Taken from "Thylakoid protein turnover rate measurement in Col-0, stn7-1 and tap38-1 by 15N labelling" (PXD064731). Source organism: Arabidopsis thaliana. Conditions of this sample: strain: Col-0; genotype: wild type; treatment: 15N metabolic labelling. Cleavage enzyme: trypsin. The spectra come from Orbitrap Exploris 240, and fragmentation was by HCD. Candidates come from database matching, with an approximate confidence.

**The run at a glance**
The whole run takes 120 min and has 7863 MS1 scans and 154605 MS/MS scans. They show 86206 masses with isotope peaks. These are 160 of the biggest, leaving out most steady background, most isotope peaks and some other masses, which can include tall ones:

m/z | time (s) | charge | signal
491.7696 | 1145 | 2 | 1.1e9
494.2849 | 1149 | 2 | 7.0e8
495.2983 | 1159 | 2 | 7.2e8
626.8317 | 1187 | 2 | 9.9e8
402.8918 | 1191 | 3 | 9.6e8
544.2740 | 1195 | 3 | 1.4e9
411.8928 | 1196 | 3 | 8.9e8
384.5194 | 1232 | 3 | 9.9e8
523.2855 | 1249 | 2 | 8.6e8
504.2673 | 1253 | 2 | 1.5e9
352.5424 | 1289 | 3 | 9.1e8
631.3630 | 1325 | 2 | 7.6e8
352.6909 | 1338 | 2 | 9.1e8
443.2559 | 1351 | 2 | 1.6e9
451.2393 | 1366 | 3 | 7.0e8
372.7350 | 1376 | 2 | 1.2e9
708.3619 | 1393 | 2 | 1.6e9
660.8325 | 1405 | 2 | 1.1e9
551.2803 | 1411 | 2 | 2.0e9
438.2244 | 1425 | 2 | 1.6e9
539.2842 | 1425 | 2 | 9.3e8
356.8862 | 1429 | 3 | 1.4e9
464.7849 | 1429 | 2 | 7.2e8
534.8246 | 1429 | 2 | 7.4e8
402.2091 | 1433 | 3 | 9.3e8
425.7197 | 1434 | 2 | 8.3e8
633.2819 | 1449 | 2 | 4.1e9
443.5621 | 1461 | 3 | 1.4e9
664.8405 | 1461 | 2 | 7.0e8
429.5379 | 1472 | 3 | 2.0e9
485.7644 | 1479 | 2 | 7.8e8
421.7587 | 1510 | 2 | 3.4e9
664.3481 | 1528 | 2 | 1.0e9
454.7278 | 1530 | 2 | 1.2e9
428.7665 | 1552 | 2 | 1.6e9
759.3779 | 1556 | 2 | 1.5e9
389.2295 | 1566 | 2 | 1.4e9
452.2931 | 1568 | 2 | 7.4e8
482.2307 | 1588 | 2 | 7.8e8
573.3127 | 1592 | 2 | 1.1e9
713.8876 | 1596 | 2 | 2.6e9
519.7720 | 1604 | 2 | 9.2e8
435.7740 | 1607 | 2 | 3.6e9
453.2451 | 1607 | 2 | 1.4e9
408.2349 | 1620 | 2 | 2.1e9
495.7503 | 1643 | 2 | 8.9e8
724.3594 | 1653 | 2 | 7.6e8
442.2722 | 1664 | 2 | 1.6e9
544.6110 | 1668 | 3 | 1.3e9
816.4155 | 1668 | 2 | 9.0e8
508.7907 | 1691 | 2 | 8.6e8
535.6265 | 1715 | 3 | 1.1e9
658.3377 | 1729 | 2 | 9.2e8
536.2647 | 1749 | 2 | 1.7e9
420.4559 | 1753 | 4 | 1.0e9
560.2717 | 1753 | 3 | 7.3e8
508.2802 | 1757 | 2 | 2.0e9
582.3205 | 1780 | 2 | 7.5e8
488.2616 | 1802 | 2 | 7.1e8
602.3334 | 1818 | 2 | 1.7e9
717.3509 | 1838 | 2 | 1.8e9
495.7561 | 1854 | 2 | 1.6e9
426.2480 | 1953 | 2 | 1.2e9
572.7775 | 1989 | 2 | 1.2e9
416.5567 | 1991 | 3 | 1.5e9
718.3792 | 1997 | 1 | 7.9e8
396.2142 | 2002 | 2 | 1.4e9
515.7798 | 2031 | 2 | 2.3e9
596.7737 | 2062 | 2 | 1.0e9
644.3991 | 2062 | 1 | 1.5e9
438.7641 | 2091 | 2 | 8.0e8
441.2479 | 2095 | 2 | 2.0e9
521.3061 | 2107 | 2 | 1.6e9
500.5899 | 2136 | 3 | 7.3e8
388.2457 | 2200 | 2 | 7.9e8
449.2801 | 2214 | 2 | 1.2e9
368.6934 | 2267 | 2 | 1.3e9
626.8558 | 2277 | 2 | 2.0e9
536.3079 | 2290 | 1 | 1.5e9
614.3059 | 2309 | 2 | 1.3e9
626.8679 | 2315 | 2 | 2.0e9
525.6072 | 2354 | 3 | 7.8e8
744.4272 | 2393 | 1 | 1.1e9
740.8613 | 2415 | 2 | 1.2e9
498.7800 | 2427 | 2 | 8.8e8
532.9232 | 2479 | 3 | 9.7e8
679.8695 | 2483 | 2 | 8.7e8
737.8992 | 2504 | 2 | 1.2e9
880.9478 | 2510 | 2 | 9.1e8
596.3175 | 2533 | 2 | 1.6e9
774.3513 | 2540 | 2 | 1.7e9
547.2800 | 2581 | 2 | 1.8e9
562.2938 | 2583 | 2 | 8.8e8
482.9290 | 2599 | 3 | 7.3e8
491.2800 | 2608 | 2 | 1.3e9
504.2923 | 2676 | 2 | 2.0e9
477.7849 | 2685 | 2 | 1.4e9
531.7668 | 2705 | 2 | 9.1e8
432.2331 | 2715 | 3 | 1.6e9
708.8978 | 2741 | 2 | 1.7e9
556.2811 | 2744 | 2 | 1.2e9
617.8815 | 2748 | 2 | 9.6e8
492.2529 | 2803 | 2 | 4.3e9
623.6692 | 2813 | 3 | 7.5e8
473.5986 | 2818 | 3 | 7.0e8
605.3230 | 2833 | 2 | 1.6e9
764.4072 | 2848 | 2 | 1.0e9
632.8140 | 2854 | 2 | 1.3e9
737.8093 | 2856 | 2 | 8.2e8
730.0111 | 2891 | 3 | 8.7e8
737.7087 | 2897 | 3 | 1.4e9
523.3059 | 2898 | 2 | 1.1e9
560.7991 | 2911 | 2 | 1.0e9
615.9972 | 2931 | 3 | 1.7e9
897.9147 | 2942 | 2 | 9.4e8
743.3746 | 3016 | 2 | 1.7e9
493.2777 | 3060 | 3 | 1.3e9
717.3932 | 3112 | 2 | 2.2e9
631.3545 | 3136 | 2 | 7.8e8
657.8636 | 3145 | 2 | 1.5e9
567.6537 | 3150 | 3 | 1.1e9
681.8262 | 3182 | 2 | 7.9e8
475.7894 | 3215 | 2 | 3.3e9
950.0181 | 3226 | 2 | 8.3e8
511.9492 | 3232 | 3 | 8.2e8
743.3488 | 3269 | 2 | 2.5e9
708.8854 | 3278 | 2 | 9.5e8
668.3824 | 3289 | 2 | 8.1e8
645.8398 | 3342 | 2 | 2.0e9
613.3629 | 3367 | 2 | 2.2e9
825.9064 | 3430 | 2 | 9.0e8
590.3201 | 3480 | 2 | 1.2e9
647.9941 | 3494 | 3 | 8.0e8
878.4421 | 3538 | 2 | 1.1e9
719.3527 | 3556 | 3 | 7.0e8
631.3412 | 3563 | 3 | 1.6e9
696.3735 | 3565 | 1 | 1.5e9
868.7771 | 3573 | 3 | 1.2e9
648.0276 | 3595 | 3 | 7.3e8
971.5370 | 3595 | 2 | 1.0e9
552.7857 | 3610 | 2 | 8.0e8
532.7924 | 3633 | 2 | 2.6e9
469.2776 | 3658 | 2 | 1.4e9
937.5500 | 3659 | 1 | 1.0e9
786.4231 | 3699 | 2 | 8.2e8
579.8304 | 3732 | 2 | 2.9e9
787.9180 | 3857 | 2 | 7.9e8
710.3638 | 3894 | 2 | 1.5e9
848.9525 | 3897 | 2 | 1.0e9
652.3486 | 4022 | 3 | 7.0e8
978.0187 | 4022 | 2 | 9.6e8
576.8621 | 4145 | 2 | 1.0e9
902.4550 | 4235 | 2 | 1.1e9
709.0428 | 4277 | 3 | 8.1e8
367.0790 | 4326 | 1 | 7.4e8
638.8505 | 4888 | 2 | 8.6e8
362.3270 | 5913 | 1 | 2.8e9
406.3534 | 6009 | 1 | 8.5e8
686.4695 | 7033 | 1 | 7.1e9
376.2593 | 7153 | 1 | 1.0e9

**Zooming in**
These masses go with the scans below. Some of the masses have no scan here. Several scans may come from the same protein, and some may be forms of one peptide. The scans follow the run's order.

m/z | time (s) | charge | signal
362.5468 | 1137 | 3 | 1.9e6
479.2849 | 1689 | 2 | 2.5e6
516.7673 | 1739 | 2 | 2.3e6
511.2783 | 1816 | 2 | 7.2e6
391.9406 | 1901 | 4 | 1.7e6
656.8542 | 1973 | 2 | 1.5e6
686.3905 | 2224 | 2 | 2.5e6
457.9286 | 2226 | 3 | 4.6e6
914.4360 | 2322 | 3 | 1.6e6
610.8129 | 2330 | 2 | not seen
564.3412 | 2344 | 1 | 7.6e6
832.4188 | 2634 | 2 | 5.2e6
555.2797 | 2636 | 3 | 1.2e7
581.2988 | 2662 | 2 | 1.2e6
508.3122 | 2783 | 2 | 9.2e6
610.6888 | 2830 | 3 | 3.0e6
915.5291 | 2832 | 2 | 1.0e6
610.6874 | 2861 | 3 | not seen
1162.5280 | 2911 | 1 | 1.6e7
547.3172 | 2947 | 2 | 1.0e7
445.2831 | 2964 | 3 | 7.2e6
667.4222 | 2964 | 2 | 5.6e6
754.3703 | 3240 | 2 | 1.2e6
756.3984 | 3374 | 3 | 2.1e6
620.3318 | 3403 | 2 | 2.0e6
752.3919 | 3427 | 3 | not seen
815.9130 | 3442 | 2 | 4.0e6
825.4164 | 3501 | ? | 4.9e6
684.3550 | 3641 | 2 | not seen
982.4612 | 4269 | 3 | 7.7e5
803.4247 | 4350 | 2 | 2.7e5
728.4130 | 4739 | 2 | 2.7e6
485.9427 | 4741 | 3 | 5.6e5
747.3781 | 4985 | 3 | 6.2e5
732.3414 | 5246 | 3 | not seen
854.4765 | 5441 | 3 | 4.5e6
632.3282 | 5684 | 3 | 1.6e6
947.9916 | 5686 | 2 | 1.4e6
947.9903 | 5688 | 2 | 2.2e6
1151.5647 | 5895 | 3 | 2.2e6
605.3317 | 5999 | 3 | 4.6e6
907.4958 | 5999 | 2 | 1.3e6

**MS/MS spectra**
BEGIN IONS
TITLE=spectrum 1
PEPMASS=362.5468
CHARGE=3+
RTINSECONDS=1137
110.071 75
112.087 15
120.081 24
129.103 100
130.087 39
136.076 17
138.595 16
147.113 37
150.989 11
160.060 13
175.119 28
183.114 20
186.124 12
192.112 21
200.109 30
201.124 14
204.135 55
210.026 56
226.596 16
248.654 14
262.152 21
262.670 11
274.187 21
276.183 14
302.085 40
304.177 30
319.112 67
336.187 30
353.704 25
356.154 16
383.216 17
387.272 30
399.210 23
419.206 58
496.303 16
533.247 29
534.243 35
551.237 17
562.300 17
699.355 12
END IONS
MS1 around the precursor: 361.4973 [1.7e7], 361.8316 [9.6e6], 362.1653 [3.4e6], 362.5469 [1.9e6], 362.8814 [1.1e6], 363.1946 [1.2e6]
Peak identities: y1 +R (175.12), y2 +V (274.19), y3 +I (387.27), y4^2+ +H (262.67), b4 (562.30), b5 +H (699.36), imm H (110.07), imm R-17 (112.09), imm Y (136.08)
Peptide: YRLEHIVR
Certainty: firm, 99%
Source protein: 3-ketoacyl-CoA synthase 10 (FDH, Q570B4)

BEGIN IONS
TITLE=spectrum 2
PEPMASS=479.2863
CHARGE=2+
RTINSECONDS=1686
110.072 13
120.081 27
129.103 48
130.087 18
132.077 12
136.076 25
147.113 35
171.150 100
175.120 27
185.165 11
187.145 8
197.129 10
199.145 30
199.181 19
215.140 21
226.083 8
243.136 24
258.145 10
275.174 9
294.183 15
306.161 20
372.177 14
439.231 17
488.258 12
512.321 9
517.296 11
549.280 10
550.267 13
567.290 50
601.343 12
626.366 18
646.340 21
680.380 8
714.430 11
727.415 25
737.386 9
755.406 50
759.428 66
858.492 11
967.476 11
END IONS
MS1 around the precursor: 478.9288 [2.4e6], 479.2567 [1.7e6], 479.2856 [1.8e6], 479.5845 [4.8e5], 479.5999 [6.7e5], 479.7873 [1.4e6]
Peak identities: y1 +K (147.11), y2 +Q (275.17), y4 +EL (517.30), y5 +E (646.34), y6 +L (759.43), y7 +V (858.49), b2 +VV (199.15), y1-18 (129.10), y1-17 (130.09), y2-17 (258.15), a2 (171.15), int(LEE) (372.18)
Peptide: VVLEELQK
Certainty: firm, 99%
Source protein: 3-ketoacyl-CoA synthase 10 (FDH, Q570B4)

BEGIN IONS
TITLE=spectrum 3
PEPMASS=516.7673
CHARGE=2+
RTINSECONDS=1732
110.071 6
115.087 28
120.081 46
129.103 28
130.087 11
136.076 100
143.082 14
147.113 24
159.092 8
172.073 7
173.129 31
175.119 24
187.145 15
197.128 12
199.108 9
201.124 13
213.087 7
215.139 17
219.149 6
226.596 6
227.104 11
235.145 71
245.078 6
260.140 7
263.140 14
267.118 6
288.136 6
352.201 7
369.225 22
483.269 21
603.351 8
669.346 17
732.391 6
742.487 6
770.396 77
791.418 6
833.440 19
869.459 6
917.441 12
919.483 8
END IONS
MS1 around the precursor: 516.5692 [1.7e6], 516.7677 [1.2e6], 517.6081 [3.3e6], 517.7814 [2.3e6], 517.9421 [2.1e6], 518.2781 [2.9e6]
Peak identities: y1 +R (175.12), y3 +PP (369.23), y4 +N (483.27), y5 +W (669.35), y6 +T (770.40), y7 +V (869.46), b2 +YV (263.14), y3-17 (352.20), a2 (235.15), int(VT-28) (173.13), int(VT) (201.12), int(TW-28) (260.14), int(TW) (288.14), imm Y (136.08), imm W (159.09)
Peptide: YVTWNPPR
Certainty: firm, 99%
Source protein: 2,3-bisphosphoglycerate-independent phosphoglycerate mutase (At3g53470, F4JAF4)

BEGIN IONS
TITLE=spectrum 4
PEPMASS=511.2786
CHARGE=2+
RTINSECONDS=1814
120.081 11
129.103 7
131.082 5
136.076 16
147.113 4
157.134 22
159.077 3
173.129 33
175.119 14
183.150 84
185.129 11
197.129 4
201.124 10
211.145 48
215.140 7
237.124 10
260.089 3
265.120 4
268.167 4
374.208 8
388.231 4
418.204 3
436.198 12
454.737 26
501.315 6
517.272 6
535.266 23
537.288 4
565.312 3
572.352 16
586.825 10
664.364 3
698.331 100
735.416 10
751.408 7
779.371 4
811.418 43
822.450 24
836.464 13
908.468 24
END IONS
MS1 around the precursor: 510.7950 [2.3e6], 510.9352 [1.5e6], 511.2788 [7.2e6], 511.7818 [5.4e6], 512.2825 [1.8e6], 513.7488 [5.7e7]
Peak identities: y1 +R (175.12), y3 +TC[Carbamidomethyl] (436.20), y4 +V (535.27), y5 +Y (698.33), y6 +I (811.42), y7 +P (908.47), y7^2+ (454.74), b2 +IP (211.15), a2 (183.15), int(VT-28) (173.13), int(VT) (201.12), int(PIY) (374.21), imm Y (136.08)
Peptide: IPIYVTC[Carbamidomethyl]R
Certainty: firm, 99%
Source protein: Probable transmembrane GTPase FZO-like, chloroplastic (FZL, Q1KPV0)
Probably co-isolated: ALTYAIVNR (2+), giving b2 (185.13), y3 (388.23), y4 (501.32), y5 (572.35), y6 (735.42), y7 (836.46)

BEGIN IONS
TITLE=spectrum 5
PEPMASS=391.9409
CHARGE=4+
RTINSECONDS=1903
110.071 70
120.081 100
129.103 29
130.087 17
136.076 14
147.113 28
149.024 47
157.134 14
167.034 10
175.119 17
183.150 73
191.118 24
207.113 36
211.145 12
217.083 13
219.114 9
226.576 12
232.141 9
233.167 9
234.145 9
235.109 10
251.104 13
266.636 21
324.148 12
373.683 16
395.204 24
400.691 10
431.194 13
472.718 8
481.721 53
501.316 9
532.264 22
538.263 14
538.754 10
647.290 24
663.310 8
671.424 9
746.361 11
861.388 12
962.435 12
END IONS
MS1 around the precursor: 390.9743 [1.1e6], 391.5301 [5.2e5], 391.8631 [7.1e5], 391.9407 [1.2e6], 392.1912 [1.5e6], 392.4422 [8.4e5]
Peak identities: y1 +K (147.11), y2 +S (234.15), y1-18 (129.10), y1-17 (130.09), a2 (157.13), imm H (110.07), imm F (120.08)
Peptide: LAFEHFC[Carbamidomethyl]FHAASK
Certainty: tentative, 60%
Source protein: 3-ketoacyl-CoA synthase 10 (FDH, Q570B4), if the peptide is right

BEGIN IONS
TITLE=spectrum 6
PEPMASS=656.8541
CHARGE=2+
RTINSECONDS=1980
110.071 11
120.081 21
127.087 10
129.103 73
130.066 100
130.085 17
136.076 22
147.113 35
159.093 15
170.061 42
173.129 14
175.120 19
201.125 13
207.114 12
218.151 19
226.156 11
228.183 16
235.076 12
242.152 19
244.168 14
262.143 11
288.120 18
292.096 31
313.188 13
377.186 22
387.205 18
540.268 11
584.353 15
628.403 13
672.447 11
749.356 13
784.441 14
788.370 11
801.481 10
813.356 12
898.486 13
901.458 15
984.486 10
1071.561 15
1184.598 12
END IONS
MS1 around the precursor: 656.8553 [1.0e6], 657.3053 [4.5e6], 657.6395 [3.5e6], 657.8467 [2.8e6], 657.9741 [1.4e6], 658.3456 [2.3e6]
Peak identities: y1 +K (147.11), y2 +D (262.14), y8 (984.49), y10 +SL (1184.60), y1-18 (129.10), y1-17 (130.09), imm F (120.08)
Peptide: KSLFSQFNVDK
Certainty: good, 90%
Source protein: 2,3-bisphosphoglycerate-independent phosphoglycerate mutase (At3g53470, F4JAF4)

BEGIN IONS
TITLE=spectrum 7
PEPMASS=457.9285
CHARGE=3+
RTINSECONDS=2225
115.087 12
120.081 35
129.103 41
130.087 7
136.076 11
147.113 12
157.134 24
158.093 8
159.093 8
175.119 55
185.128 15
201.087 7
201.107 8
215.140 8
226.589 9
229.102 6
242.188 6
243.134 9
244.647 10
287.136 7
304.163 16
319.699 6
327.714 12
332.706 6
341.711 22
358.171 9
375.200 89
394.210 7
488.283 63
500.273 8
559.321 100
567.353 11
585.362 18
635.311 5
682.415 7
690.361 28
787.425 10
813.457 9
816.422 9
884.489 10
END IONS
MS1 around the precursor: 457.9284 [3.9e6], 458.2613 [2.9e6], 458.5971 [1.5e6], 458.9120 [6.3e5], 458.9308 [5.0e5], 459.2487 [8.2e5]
Peak identities: y1 +R (175.12), y2 +E (304.16), y3 +A (375.20), y4 +I (488.28), y4^2+ (244.65), y5 +A (559.32), y6 +M (690.36), y7^2+ +P (394.21), b2 +LK (242.19), b5 +LET (585.36), b6 +P (682.42), b6^2+ (341.71), b7 +M (813.46), b8 +A (884.49), y1-17 (158.09), y2-17 (287.14), y3-17 (358.17), b5-18 (567.35), b6-18^2+ (332.71), int(AI-28) (157.13), int(AI) (185.13), int(AE) (201.09), int(PM-28) (201.11), int(LE-28) (215.14), int(PM) (229.10), int(LE) (243.13)
Peptide: LKLETPMAIAER
Certainty: good, 95%
Source protein: Probable transmembrane GTPase FZO-like, chloroplastic (FZL, Q1KPV0)

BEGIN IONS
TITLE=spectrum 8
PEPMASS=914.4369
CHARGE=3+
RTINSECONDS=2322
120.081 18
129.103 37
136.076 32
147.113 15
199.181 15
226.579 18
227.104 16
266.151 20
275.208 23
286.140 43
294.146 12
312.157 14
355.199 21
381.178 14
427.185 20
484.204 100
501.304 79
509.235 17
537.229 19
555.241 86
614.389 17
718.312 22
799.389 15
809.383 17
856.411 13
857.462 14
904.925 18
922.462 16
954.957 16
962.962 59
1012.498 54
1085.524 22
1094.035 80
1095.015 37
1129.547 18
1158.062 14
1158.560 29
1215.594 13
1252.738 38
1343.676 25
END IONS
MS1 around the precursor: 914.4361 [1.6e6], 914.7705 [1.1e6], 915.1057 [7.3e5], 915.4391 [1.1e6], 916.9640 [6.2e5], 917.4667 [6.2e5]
Peak identities: y1 +K (147.11), y2 +K (275.21), y4 +PE (501.30), y5 +L (614.39), y13^2+ (799.39), y14^2+ +N (856.41), y16^2+ +VN (962.96), y17^2+ +V (1012.50), y18^2+ +Y (1094.04), y19^2+ +A (1129.55), y20^2+ +G (1158.06), b3 +[Gln->pyro-Glu]-QSL (312.16), b4 +D (427.19), b5 +G (484.20), b6 +A (555.24), b7 +Y (718.31), y1-18 (129.10), y9-17 (1085.52), y15-17^2+ (904.93), b3-18 (294.15), b6-18 (537.23), int(PE) (227.10), int(LDG) (286.14), int(PEK) (355.20), imm Y (136.08), y20^2+ 13C (1158.56)
Peptide: [Gln->pyro-Glu]-QSLDGAYVVNNHETQNMNELPEKK
Certainty: firm, 99%
Source protein: Probable transmembrane GTPase FZO-like, chloroplastic (FZL, Q1KPV0)

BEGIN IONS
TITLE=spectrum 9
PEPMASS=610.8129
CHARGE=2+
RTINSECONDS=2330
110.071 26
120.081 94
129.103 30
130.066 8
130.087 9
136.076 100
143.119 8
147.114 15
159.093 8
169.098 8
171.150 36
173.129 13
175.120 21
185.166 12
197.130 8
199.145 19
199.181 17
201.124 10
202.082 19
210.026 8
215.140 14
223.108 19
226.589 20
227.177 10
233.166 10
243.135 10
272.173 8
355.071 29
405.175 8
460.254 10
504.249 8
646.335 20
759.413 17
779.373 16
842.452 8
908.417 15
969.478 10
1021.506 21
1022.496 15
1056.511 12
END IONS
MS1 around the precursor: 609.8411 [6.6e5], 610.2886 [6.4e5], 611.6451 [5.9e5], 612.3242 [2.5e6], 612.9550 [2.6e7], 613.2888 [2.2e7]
Peak identities: y1 +R (175.12), y2 +P (272.17), y4 +TS (460.25), y5 +W (646.34), y6 +L (759.41), b2 +SN (202.08), y7-64 (842.45), imm W (159.09)
Peptide: SNLM[Oxidation]LWTSPR
Certainty: good, 90%
Source protein: 2,3-bisphosphoglycerate-independent phosphoglycerate mutase (At3g53470, F4JAF4)

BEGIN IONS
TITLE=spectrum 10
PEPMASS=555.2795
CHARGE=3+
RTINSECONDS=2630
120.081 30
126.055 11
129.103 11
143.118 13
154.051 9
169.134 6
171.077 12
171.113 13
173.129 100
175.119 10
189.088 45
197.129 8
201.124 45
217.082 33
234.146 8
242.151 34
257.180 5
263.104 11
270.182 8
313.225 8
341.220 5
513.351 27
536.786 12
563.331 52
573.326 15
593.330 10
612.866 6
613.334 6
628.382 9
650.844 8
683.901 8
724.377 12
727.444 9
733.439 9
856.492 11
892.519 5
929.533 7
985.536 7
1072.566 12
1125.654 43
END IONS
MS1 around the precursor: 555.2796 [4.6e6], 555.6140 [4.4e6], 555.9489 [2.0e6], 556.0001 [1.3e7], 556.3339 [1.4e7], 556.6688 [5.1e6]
Peak identities: y1 +R (175.12), y4 +PIK (513.35), y4^2+ (257.18), y5 +D (628.38), y6 +V (727.44), y7 +E (856.49), y8 +E (985.54), y9 +S (1072.57), y9^2+ (536.79), y10^2+ +L (593.33), y11^2+ +D (650.84), y12^2+ +F (724.38), b2 +SE (217.08), a2 (189.09), imm F (120.08)
Peptide: SEFDLSEEVDPIKR
Certainty: firm, 99%
Source protein: 2,3-bisphosphoglycerate-independent phosphoglycerate mutase (At3g53470, F4JAF4)

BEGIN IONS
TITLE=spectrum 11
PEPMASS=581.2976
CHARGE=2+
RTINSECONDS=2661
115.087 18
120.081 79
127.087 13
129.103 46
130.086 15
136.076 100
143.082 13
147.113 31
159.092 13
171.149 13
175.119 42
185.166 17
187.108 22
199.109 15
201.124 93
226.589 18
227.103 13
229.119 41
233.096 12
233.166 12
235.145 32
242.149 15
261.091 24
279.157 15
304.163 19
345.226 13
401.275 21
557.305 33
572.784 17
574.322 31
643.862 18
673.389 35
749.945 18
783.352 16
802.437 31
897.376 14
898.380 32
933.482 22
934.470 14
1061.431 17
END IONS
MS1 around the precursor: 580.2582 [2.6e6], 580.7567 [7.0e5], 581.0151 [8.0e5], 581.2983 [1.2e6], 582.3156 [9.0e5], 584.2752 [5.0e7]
Peak identities: y1 +K (147.11), y6 (574.32), y7 +V (673.39), y8 +E (802.44), y9 +M (933.48), b2 +DL (229.12), y1-18 (129.10), y1-17 (130.09), a2 (201.12), prec-17^2+ (572.78)
Peptide: DLMEVGGEALK
Certainty: firm, 99%
Source protein: 3-ketoacyl-CoA synthase 10 (FDH, Q570B4)

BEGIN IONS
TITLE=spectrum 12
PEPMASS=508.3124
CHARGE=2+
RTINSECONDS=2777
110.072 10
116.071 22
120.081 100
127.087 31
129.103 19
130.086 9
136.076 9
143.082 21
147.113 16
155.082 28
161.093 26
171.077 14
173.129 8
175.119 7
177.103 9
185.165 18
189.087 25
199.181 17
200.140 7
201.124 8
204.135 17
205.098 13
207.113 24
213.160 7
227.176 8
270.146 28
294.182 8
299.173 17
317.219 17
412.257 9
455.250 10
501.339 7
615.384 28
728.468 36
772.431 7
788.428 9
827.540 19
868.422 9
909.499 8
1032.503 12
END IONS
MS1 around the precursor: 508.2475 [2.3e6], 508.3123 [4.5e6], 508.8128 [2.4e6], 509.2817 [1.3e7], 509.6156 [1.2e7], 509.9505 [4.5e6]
Peak identities: y1 +K (147.11), y2 +G (204.14), y3 +L (317.22), y5 +AL (501.34), y6 +N (615.38), y7 +I (728.47), y8 +V (827.54), b2 +ST (189.09), y1-18 (129.10), y1-17 (130.09), b2-18 (171.08), b3-18 (270.15), a2 (161.09), int(INA) (299.17), int(INAL) (412.26)
Peptide: STVINALLGK
Certainty: firm, 99%
Source protein: Probable transmembrane GTPase FZO-like, chloroplastic (FZL, Q1KPV0)

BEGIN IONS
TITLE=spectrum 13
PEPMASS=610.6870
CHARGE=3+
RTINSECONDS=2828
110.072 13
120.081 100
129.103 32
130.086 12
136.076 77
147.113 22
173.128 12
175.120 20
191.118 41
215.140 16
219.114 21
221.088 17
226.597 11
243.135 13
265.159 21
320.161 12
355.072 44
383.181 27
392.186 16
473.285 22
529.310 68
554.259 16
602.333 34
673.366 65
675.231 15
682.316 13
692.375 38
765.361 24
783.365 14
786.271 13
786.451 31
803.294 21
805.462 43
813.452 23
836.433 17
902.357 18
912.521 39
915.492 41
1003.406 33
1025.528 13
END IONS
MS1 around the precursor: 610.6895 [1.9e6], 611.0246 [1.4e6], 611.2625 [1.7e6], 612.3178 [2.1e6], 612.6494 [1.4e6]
Peak identities: y1 +R (175.12), y5 (529.31), y5^2+ (265.16), y6 +Y (692.38), y7 +L (805.46), b7 (813.45), b8 +V (912.52), imm Y (136.08)
Peptide: KLLNTENVILYPVSAR
Certainty: good, 90%
Source protein: Probable transmembrane GTPase FZO-like, chloroplastic (FZL, Q1KPV0)

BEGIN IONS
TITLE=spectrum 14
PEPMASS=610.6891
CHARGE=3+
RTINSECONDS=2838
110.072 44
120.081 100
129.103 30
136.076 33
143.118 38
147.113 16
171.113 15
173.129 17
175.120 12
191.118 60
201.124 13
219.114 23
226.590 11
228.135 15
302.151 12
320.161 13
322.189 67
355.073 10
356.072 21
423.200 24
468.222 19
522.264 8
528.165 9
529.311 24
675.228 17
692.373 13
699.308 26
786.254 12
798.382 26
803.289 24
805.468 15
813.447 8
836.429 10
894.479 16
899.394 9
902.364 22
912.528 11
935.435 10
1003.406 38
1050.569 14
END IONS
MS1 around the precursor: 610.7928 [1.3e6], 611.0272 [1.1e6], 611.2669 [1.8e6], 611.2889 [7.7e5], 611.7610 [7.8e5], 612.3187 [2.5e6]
Same precursor as scan 13 and at about the same time. Shared peaks include scan 13's b7, b8, y1, y5, y6 and y7.
Peak identities: y1 +R (175.12), y5 (529.31), y6 +Y (692.37), y7 +L (805.47), b7 (813.45), b8 +V (912.53), imm Y (136.08)
Peptide: KLLNTENVILYPVSAR
Certainty: good, 90%
Source protein: Probable transmembrane GTPase FZO-like, chloroplastic (FZL, Q1KPV0)

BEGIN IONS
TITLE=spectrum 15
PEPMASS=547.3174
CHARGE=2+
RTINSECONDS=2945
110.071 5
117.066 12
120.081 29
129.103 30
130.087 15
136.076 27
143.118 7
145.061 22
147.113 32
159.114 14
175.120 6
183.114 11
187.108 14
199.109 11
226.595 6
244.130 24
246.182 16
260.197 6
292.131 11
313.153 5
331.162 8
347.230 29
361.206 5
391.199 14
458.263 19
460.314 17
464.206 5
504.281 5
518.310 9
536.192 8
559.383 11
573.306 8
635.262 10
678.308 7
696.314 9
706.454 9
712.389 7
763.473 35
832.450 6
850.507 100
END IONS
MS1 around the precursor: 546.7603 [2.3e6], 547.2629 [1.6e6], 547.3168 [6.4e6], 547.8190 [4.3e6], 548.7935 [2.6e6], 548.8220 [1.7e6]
Peak identities: y1 +K (147.11), y2 +L (260.20), y3 +S (347.23), y4 +I (460.31), y5 +V (559.38), y6 +F (706.45), y7 +G (763.47), y8 +S (850.51), b2 +SG (145.06), b3 +V (244.13), b4 +S (331.16), y1-18 (129.10), y1-17 (130.09), b4-18 (313.15), a2 (117.07), int(VS-28) (159.11), int(VS) (187.11), int(SGF) (292.13), int(VSGF) (391.20), imm F (120.08)
Peptide: SGVSGFVISLK
Certainty: firm, 99%
Source protein: Probable transmembrane GTPase FZO-like, chloroplastic (FZL, Q1KPV0)

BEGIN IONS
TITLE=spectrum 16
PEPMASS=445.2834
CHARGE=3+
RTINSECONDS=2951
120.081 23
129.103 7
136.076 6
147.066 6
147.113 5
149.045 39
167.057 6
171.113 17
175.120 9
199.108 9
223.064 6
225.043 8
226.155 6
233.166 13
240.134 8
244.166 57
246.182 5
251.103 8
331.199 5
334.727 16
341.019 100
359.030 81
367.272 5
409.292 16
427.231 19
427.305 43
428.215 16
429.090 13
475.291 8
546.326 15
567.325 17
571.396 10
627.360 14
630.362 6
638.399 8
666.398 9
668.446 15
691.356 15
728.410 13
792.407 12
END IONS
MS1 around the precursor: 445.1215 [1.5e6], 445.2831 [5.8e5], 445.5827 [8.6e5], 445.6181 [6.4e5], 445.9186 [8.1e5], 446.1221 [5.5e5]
Peak identities: y1 +R (175.12), y5 (571.40), y6 +P (668.45), y6^2+ (334.73), b5 (567.33), b6 +V (666.40), b4-17^2+ (240.13), a6 (638.40)
Peptide: RPELAVPGLLLR
Certainty: good, 90%
Source protein: Probable transmembrane GTPase FZO-like, chloroplastic (FZL, Q1KPV0)

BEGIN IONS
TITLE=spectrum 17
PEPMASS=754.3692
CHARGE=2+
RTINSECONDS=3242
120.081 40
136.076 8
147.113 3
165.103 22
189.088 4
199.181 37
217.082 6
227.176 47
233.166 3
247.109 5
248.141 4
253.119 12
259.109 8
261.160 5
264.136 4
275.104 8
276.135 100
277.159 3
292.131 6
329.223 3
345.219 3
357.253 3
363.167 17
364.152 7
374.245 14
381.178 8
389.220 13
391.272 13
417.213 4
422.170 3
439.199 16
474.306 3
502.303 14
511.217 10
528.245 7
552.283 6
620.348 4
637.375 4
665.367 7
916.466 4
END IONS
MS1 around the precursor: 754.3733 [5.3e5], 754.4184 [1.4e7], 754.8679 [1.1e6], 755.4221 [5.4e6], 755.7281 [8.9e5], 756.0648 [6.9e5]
Against scan 10, the neutral mass is about 156.09 Da lighter. Shared peaks include that scan's b2. Moved by the same mass: that scan's y4 to 357.25 (y3 here), y9 to 916.47 (y8 here).
Peak identities: y1 +K (147.11), y3 +PI (357.25), y8 (916.47), b2 +SE (217.08), b3 +F (364.15), a2 (189.09), imm F (120.08)
Peptide: SEFDLSEEVDPIK
Certainty: good, 90%
Source protein: 2,3-bisphosphoglycerate-independent phosphoglycerate mutase (At3g53470, F4JAF4)

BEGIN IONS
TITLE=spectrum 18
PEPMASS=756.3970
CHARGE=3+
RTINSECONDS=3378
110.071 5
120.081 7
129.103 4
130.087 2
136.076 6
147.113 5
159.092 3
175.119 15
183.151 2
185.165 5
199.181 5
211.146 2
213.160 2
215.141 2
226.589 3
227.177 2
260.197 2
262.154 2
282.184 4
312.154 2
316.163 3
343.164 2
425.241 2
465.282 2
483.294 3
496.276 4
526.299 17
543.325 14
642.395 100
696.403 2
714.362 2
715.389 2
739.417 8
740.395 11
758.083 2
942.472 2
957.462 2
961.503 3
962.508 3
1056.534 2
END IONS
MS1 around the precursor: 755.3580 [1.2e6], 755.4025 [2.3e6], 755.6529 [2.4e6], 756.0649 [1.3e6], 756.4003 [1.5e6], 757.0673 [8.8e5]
Peak identities: y1 +R (175.12), y5 (714.36), y7 +DL (942.47), b2 +IV (213.16), b9 (1056.53), a2 (185.17), imm F (120.08), imm Y (136.08)
Peptide: IVENLKDEN[Deamidated]VGIDLFTYQR
Certainty: speculative, 25%
Could also be: IVENLKDENVGIDLFTYQR isolated at M+1 - speculative, 15%; IVEN[Deamidated]LKDENVGIDLFTYQR - speculative, 10%; TELNLIESQFNQSFQDLLK - speculative, 10%
Source protein: Inactive beta-amylase 9 (BAM9, Q8VYW2), if the peptide is right

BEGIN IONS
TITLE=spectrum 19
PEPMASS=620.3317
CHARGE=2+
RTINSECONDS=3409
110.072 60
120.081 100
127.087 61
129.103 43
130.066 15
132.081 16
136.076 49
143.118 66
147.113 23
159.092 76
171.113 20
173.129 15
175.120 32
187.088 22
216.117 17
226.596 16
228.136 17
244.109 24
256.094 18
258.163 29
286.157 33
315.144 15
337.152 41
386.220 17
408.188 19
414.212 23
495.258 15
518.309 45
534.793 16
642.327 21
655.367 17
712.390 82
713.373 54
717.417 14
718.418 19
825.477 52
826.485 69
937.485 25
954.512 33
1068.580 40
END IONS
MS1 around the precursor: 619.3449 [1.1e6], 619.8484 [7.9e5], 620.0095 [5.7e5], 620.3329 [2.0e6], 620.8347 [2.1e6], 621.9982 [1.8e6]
Peak identities: y1 +K (147.11), y5 (495.26), y6 +F (642.33), y7 +A (713.37), y9 +QI (954.51), b2 +VW (286.16), b3 +Q (414.21), y1-18 (129.10), y9-17 (937.49), a2 (258.16), a3 (386.22), imm F (120.08), imm W (159.09)
Peptide: VWQIAFGSGFK
Certainty: firm, 99%
Source protein: 3-ketoacyl-CoA synthase 10 (FDH, Q570B4) (or a close relative)

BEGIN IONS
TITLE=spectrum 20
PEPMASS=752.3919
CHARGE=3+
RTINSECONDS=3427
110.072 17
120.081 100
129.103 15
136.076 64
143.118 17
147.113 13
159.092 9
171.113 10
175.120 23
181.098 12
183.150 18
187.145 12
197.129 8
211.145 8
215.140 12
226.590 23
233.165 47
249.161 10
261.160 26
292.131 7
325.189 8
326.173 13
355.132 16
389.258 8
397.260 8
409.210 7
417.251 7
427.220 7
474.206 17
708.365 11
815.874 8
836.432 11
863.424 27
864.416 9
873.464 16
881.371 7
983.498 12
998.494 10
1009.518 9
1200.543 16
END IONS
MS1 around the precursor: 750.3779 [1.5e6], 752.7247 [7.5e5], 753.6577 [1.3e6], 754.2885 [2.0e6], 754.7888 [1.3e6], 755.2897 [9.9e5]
Peak identities: y1 +K (147.11), y3 +HL (397.26), y8 (998.49), y10 +SD (1200.54), y15^2+ (863.42), b2 +LF (261.16), b4 +VG (417.25), y1-18 (129.10), a2 (233.17), a4 (389.26), int(PLD) (326.17), int(PLDT) (427.22), imm H (110.07), imm F (120.08)
Peptide: LFVGLPLDTVSDC[Carbamidomethyl]NNVNHLK
Certainty: good, 90%
Source protein: Inactive beta-amylase 9 (BAM9, Q8VYW2)

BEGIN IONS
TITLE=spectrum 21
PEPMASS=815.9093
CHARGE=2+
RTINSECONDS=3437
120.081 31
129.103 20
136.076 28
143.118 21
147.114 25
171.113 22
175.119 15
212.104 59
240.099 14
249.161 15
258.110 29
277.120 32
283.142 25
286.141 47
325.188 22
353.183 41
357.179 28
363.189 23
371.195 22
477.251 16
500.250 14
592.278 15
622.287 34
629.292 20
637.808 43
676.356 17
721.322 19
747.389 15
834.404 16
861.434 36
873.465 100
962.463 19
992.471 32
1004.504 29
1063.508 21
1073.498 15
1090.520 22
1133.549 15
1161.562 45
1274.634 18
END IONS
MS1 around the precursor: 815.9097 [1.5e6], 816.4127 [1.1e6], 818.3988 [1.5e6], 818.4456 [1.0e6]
Peak identities: y1 +K (147.11), y4 +AMQ (477.25), y5 +D (592.28), y6 +E (721.32), y7 +L (834.40), y8 +Q (962.46), y9 +Q (1090.52), y10 +A (1161.56), y11 +L (1274.63), b2 +VA (171.11), b3 +D (286.14), b4 +A (357.18), y1-18 (129.10), y9-17 (1073.50), a2 (143.12), int(ADA) (258.11), int(QLE-18) (353.18), int(QLE) (371.20)
Peptide: VADALAQQLEDAMQK
Certainty: firm, 99%
Source protein: Probable transmembrane GTPase FZO-like, chloroplastic (FZL, Q1KPV0)

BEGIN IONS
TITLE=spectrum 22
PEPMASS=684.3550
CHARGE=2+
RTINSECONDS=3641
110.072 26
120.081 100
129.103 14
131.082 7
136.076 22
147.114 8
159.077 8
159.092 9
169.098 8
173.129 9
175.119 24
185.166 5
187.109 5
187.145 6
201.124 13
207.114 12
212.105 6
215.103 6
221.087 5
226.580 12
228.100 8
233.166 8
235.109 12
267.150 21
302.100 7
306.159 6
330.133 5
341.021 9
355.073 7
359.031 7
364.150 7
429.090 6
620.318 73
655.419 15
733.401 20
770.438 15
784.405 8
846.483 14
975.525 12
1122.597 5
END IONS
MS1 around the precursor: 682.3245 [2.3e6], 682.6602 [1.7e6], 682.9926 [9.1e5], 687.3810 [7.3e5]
Peak identities: y1 +R (175.12), y6 (620.32), y7 +L (733.40), y8 +L (846.48), y9 +E (975.53), y10 +F (1122.60), b2 +GT (159.08), b3-18 (228.10), a2 (131.08), int(SF-28) (207.11), int(SF) (235.11), int(SFE) (364.15), imm F (120.08)
Peptide: GTSFELLPFGSGR
Certainty: firm, 99%
Source protein: Cytochrome P450 71B6 (CYP71B6, O65787)

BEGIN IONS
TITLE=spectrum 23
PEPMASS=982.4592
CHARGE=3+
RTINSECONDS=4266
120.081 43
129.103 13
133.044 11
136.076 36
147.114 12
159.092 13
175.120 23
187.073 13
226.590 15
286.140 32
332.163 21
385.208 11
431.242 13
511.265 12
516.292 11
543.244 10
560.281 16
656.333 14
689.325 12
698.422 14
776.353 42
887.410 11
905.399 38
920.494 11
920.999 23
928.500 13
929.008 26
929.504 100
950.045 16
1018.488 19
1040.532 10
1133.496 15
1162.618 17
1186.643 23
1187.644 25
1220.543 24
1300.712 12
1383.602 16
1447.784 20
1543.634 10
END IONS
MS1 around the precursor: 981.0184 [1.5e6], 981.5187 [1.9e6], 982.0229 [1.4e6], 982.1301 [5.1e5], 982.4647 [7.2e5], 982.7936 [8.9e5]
Peak identities: y1 +R (175.12), y3 +QQ (431.24), y4 +E (560.28), y5 +E (689.33), y6 +S (776.35), y7 +E (905.40), y8 +L (1018.49), y9 +D (1133.50), y10 +S (1220.54), y11 +Y (1383.60), y12 +C[Carbamidomethyl] (1543.63), b2 +EG (187.07), b3 +V (286.14), b4 +V (385.21), b10 (1040.53), y4-17 (543.24), imm F (120.08), imm C(cam) (133.04), imm Y (136.08)
Peptide: EGVVPTTNEITFLC[Carbamidomethyl]YSDLESEEQQR isolated at M+1
Certainty: firm, 98%
Source protein: Probable transmembrane GTPase FZO-like, chloroplastic (FZL, Q1KPV0)

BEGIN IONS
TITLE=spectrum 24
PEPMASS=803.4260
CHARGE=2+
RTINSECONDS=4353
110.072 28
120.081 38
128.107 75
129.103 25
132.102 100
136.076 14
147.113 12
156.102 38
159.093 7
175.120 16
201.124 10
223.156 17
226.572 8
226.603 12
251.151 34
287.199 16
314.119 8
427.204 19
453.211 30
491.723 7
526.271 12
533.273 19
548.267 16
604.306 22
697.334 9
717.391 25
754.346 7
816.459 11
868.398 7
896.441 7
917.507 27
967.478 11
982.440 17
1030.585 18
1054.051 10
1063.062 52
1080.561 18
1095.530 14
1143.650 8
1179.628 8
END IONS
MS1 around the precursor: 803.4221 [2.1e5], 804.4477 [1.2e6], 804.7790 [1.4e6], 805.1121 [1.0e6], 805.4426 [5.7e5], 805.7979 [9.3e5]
Peak identities: y1 +R (175.12), y3 +DH (427.20), y4 +V (526.27), b7 (896.44), b8 +A (967.48), b9 +I (1080.56), b10 +V (1179.63), imm H (110.07), imm F (120.08), imm Y (136.08)
Peptide: LDTFYQKAIVDHR
Certainty: tentative, 40%
Source protein: Cytochrome P450 71B6 (CYP71B6, O65787), if the peptide is right

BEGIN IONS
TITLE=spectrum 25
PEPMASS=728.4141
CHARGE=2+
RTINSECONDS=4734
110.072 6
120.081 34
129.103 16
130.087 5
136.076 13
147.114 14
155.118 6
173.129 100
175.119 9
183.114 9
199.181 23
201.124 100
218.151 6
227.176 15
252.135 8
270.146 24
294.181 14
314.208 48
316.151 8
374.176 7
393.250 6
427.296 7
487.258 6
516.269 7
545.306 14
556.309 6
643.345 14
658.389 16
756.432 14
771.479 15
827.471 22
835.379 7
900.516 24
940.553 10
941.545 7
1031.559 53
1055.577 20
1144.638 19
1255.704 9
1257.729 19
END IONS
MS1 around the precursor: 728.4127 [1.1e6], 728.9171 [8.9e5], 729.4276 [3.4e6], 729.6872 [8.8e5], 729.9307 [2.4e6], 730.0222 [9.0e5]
Peak identities: y1 +K (147.11), y2 +F (294.18), y3 +V (393.25), y4 +Y (556.31), y5 +S (643.35), y6 +I (756.43), y7 +A (827.47), y8 +L (940.55), y9 +D (1055.58), y11 +SL (1255.70), b2 +LS (201.12), b5 +SLD (516.27), b9 (900.52), y1-18 (129.10), y1-17 (130.09), b2-18 (183.11), b3-18 (270.15), b11-18 (1144.64), a2 (173.13), int(SLD) (316.15), imm F (120.08), imm Y (136.08)
Peptide: LSSLDLAISYVFK
Certainty: firm, 99%
Source protein: Probable transmembrane GTPase FZO-like, chloroplastic (FZL, Q1KPV0)

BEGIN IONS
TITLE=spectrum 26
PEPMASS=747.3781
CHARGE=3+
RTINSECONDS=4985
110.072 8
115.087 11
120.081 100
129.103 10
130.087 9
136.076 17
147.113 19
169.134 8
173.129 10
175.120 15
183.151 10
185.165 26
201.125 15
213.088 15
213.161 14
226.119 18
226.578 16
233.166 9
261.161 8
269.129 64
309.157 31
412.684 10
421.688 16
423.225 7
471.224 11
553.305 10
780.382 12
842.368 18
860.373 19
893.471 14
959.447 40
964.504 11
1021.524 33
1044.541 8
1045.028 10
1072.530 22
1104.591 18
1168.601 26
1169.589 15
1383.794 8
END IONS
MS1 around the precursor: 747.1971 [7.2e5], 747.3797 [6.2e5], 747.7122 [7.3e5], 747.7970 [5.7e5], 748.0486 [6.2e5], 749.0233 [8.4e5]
Peak identities: y1 +K (147.11), y3 +FE (423.23), y6 +DEL (780.38), y7 +L (893.47), y8 +A (964.50), y9 +G (1021.52), y10 +F (1168.60), b8 (860.37), b9 +V (959.45), b10 +I (1072.53), y1-18 (129.10), y1-17 (130.09), b8-18 (842.37), b8-18^2+ (421.69), b9-18^2+ (471.22), a10 (1044.54), int(TV-28) (173.13), int(VI-28) (185.17), int(TV) (201.13), int(VI) (213.16), int(IF-28) (233.17), int(IF) (261.16), imm F (120.08)
Peptide: EGREEASTVIFGALDELFEK
Certainty: good, 90%
Source protein: 3-ketoacyl-CoA synthase 10 (FDH, Q570B4)

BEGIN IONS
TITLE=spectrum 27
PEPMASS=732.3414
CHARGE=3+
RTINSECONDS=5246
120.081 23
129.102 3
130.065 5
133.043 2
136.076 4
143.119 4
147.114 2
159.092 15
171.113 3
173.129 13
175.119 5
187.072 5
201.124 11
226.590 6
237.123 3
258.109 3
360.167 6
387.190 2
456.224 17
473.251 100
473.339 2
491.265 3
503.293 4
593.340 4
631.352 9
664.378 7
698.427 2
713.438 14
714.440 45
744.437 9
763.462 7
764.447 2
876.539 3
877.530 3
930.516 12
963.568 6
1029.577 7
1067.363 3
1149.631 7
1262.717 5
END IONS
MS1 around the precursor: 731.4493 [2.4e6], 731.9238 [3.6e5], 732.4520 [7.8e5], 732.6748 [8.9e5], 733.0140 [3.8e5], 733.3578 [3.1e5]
Peak identities: y1 +R (175.12), y4 +SQL (503.29), y5 +Q (631.35), y6 +I (744.44), y7 +W (930.52), y8 +V (1029.58), b2 +DA (187.07), b3 +A (258.11), b10 (1067.36), imm C(cam) (133.04), imm W (159.09)
Peptide: DAAC[Carbamidomethyl]SAC[Carbamidomethyl]EMAVVWIQSQLR
Certainty: firm, 99%
Source protein: Aspartic proteinase A1 (APA1, O65390)

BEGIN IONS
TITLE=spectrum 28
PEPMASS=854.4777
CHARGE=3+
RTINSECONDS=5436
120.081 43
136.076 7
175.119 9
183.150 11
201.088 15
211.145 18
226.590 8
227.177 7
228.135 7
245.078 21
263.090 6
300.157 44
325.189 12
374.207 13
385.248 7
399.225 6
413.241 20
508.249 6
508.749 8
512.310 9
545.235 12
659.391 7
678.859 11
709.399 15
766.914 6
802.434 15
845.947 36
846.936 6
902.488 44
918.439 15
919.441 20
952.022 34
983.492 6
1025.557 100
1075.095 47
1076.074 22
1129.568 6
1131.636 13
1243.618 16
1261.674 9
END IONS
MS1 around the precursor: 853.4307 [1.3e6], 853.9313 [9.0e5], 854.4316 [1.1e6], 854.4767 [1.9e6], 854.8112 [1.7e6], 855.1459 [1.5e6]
Peak identities: y1 +R (175.12), y11 (1261.67), y12^2+ +R (709.40), y13^2+ +D (766.91), y14^2+ +A (802.43), y15^2+ +S (845.95), y16^2+ +L (902.49), y17^2+ +V (952.02), y18^2+ +F (1025.56), y19^2+ +V (1075.10), y20^2+ +L (1131.64), b3 +ADL (300.16), b4 +L (413.24), b5 +V (512.31), a4 (385.25), int(PL-28) (183.15), int(PL) (211.15), int(LL) (227.18), imm F (120.08)
Peptide: ADLLVFVLSADRPLTESEVAFLR
Certainty: firm, 99%
Source protein: Probable transmembrane GTPase FZO-like, chloroplastic (FZL, Q1KPV0)

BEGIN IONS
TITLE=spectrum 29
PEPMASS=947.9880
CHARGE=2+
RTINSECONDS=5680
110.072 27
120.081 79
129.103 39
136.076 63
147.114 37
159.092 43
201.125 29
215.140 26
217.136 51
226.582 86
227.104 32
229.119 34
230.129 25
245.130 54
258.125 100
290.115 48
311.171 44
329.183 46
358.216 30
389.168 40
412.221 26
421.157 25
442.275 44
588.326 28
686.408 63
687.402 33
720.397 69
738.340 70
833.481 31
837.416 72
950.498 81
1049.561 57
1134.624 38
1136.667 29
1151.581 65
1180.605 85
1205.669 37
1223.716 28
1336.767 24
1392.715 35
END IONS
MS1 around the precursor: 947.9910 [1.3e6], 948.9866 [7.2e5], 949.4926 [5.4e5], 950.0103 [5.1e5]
Peak identities: y1 +K (147.11), y7 (738.34), y8 +V (837.42), y9 +I (950.50), y10 +V (1049.56), y11 +M (1180.61), b2 +ID (229.12), y1-18 (129.10), a2 (201.13), int(PFL) (358.22), int(PFLMV) (588.33), imm F (120.08)
Peptide: IDEPFLMVIVGEFNSGK
Certainty: good, 90%
Source protein: Probable transmembrane GTPase FZO-like, chloroplastic (FZL, Q1KPV0)

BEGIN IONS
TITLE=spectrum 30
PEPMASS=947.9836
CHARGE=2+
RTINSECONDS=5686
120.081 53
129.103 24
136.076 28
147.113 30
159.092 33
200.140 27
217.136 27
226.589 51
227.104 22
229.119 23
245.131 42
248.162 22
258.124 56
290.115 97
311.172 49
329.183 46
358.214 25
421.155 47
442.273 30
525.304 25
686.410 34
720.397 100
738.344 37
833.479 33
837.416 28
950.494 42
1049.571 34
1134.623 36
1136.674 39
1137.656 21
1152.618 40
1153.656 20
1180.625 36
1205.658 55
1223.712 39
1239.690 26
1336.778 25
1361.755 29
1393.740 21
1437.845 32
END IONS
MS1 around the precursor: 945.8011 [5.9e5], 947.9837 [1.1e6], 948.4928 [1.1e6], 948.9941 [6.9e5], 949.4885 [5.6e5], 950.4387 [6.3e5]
Same precursor as scan 29 and at about the same time. Shared peaks include that scan's b2, y1, y7, y8, y9, y10 and y11.
Peak identities: y1 +K (147.11), y7 (738.34), y8 +V (837.42), y9 +I (950.49), y10 +V (1049.57), y11 +M (1180.63), b2 +ID (229.12), y1-18 (129.10), imm F (120.08)
Peptide: IDEPFLMVIVGEFNSGK
Certainty: good, 90%
Source protein: Probable transmembrane GTPase FZO-like, chloroplastic (FZL, Q1KPV0)

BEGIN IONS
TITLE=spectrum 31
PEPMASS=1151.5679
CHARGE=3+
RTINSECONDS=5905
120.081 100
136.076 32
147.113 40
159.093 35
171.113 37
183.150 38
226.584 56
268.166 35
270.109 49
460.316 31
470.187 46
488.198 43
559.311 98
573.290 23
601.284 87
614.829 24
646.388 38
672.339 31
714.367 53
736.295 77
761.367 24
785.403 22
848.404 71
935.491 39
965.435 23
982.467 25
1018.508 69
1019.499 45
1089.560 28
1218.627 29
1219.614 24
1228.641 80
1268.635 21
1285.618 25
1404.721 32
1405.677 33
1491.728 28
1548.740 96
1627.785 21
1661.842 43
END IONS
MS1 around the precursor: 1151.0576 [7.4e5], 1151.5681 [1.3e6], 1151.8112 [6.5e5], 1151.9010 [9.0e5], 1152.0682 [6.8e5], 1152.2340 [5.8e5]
Peak identities: y1 +K (147.11), y4 +SLL (460.32), y6 +AD (646.39), y10 (1089.56), y11 +E (1218.63), y14 +SGE (1491.73), y15 +G (1548.74), y16 +L (1661.84), b5 (488.20), b6 +L (601.28), b7 +I (714.37), b8 +A (785.40), y18-18^2+ (935.49), b5-18 (470.19), a6 (573.29), int(LG) (171.11), imm F (120.08)
Peptide: DVDSALIASSSEGADFLILGSGEEDTQVADSLLK
Certainty: good, 90%
Source protein: Probable transmembrane GTPase FZO-like, chloroplastic (FZL, Q1KPV0)

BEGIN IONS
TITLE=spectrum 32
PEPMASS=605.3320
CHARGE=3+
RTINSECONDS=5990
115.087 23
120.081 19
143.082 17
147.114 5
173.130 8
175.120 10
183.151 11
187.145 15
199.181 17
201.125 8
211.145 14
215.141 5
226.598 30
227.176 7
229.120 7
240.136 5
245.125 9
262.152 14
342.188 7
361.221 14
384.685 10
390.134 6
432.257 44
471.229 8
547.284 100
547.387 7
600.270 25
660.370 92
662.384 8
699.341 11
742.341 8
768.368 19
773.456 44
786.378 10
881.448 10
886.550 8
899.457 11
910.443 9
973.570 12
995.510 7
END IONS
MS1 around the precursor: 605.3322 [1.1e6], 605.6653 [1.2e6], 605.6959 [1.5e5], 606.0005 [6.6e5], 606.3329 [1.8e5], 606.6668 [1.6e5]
Peak identities: y1 +R (175.12), y2 +S (262.15), y3 +V (361.22), y4 +A (432.26), y5 +D (547.28), y6 +I (660.37), y7 +L (773.46), y8 +L (886.55), y9 +S (973.57), b2 +AA (143.08), b3 +P (240.14), b7 (742.34), y2-17 (245.13), b9-18 (910.44), a2 (115.09), int(SL-28) (173.13), int(PL-28) (183.15), int(LL-28) (199.18), int(SL) (201.13), int(PL) (211.15), int(LL) (227.18), int(EV) (229.12), int(PLM) (342.19), int(MEE) (390.13), int(PLME) (471.23), int(PLMEE) (600.27), int(PLMEEV) (699.34)
Peptide: AAPLMEEVSLLIDAVSR
Certainty: firm, 99%
Source protein: Probable transmembrane GTPase FZO-like, chloroplastic (FZL, Q1KPV0)

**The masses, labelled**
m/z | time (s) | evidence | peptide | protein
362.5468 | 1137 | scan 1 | YRLEHIVR | FDH
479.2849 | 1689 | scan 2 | VVLEELQK | FDH
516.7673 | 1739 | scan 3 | YVTWNPPR | 2,3-bisphosphoglycerate-independent phosphoglycerate mutase (F4JAF4)
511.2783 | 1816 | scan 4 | IPIYVTC[Carbamidomethyl]R | FZL
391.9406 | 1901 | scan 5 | LAFEHFC[Carbamidomethyl]FHAASK (uncertain) | FDH, if the peptide is right
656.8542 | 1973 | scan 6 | KSLFSQFNVDK | 2,3-bisphosphoglycerate-independent phosphoglycerate mutase (F4JAF4)
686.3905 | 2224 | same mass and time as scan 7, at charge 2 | LKLETPMAIAER | FZL
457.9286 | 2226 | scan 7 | LKLETPMAIAER | FZL
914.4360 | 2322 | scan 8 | [Gln->pyro-Glu]-QSLDGAYVVNNHETQNMNELPEKK | FZL
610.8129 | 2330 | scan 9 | SNLM[Oxidation]LWTSPR | 2,3-bisphosphoglycerate-independent phosphoglycerate mutase (F4JAF4)
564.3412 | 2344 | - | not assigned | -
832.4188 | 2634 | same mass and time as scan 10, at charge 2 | SEFDLSEEVDPIKR | 2,3-bisphosphoglycerate-independent phosphoglycerate mutase (F4JAF4)
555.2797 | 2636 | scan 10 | SEFDLSEEVDPIKR | 2,3-bisphosphoglycerate-independent phosphoglycerate mutase (F4JAF4)
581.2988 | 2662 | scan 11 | DLMEVGGEALK | FDH
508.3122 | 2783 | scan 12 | STVINALLGK | FZL
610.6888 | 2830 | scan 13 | KLLNTENVILYPVSAR | FZL
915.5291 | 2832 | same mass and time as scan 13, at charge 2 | KLLNTENVILYPVSAR | FZL
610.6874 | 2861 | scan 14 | KLLNTENVILYPVSAR | FZL
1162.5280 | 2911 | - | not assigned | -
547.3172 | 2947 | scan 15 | SGVSGFVISLK | FZL
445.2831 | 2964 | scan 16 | RPELAVPGLLLR | FZL
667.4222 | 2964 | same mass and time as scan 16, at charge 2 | RPELAVPGLLLR | FZL
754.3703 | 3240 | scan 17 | SEFDLSEEVDPIK | 2,3-bisphosphoglycerate-independent phosphoglycerate mutase (F4JAF4)
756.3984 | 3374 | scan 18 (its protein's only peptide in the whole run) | IVENLKDEN[Deamidated]VGIDLFTYQR (only a guess) | BAM9, if the peptide is right (rests on one peptide)
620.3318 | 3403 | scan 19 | VWQIAFGSGFK | FDH (or a close relative)
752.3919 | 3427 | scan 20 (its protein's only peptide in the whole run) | LFVGLPLDTVSDC[Carbamidomethyl]NNVNHLK | BAM9 (rests on one peptide)
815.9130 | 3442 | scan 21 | VADALAQQLEDAMQK | FZL
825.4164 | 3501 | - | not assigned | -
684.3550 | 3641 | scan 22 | GTSFELLPFGSGR | CYP71B6
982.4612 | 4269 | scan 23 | EGVVPTTNEITFLC[Carbamidomethyl]YSDLESEEQQR isolated at M+1 | FZL
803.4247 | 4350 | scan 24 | LDTFYQKAIVDHR (only a guess) | CYP71B6, if the peptide is right
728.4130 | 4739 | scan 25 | LSSLDLAISYVFK | FZL
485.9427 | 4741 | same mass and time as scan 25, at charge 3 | LSSLDLAISYVFK | FZL
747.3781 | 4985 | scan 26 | EGREEASTVIFGALDELFEK | FDH
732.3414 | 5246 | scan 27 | DAAC[Carbamidomethyl]SAC[Carbamidomethyl]EMAVVWIQSQLR | APA1
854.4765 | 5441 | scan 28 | ADLLVFVLSADRPLTESEVAFLR | FZL
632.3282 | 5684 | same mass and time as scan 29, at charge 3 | IDEPFLMVIVGEFNSGK | FZL
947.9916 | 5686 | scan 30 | IDEPFLMVIVGEFNSGK | FZL
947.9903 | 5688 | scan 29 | IDEPFLMVIVGEFNSGK | FZL
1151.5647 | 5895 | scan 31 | DVDSALIASSSEGADFLILGSGEEDTQVADSLLK | FZL
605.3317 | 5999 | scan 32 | AAPLMEEVSLLIDAVSR | FZL
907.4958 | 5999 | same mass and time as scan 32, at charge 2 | AAPLMEEVSLLIDAVSR | FZL

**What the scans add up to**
- Scans 1, 2, 11, 19 and 26: 5 peptides of 3-ketoacyl-CoA synthase 10 (FDH, Q570B4). These scans cover residues 190-209, 327-334, 364-374, 455-462 and 508-518 of its 550 residues. 1 of the peptides could also come from a close relative. Scan 5 may belong here too.
- Scans 3, 6, 9, 10 and 17: 5 peptides of 2,3-bisphosphoglycerate-independent phosphoglycerate mutase (At3g53470, F4JAF4). These scans cover residues 68-100 and 104-113 of its 136 residues.
- Scans 4, 7, 8, 12, 13, 14, 15, 16, 21, 23, 25, 28, 29, 30, 31 and 32: 14 peptides of Probable transmembrane GTPase FZO-like, chloroplastic (FZL, Q1KPV0). These scans cover residues 73-84, 193-226, 230-237, 251-261, 273-296, 329-372, 377-401, 448-470, 508-523, 579-590, 659-671 and 834-848 of its 912 residues.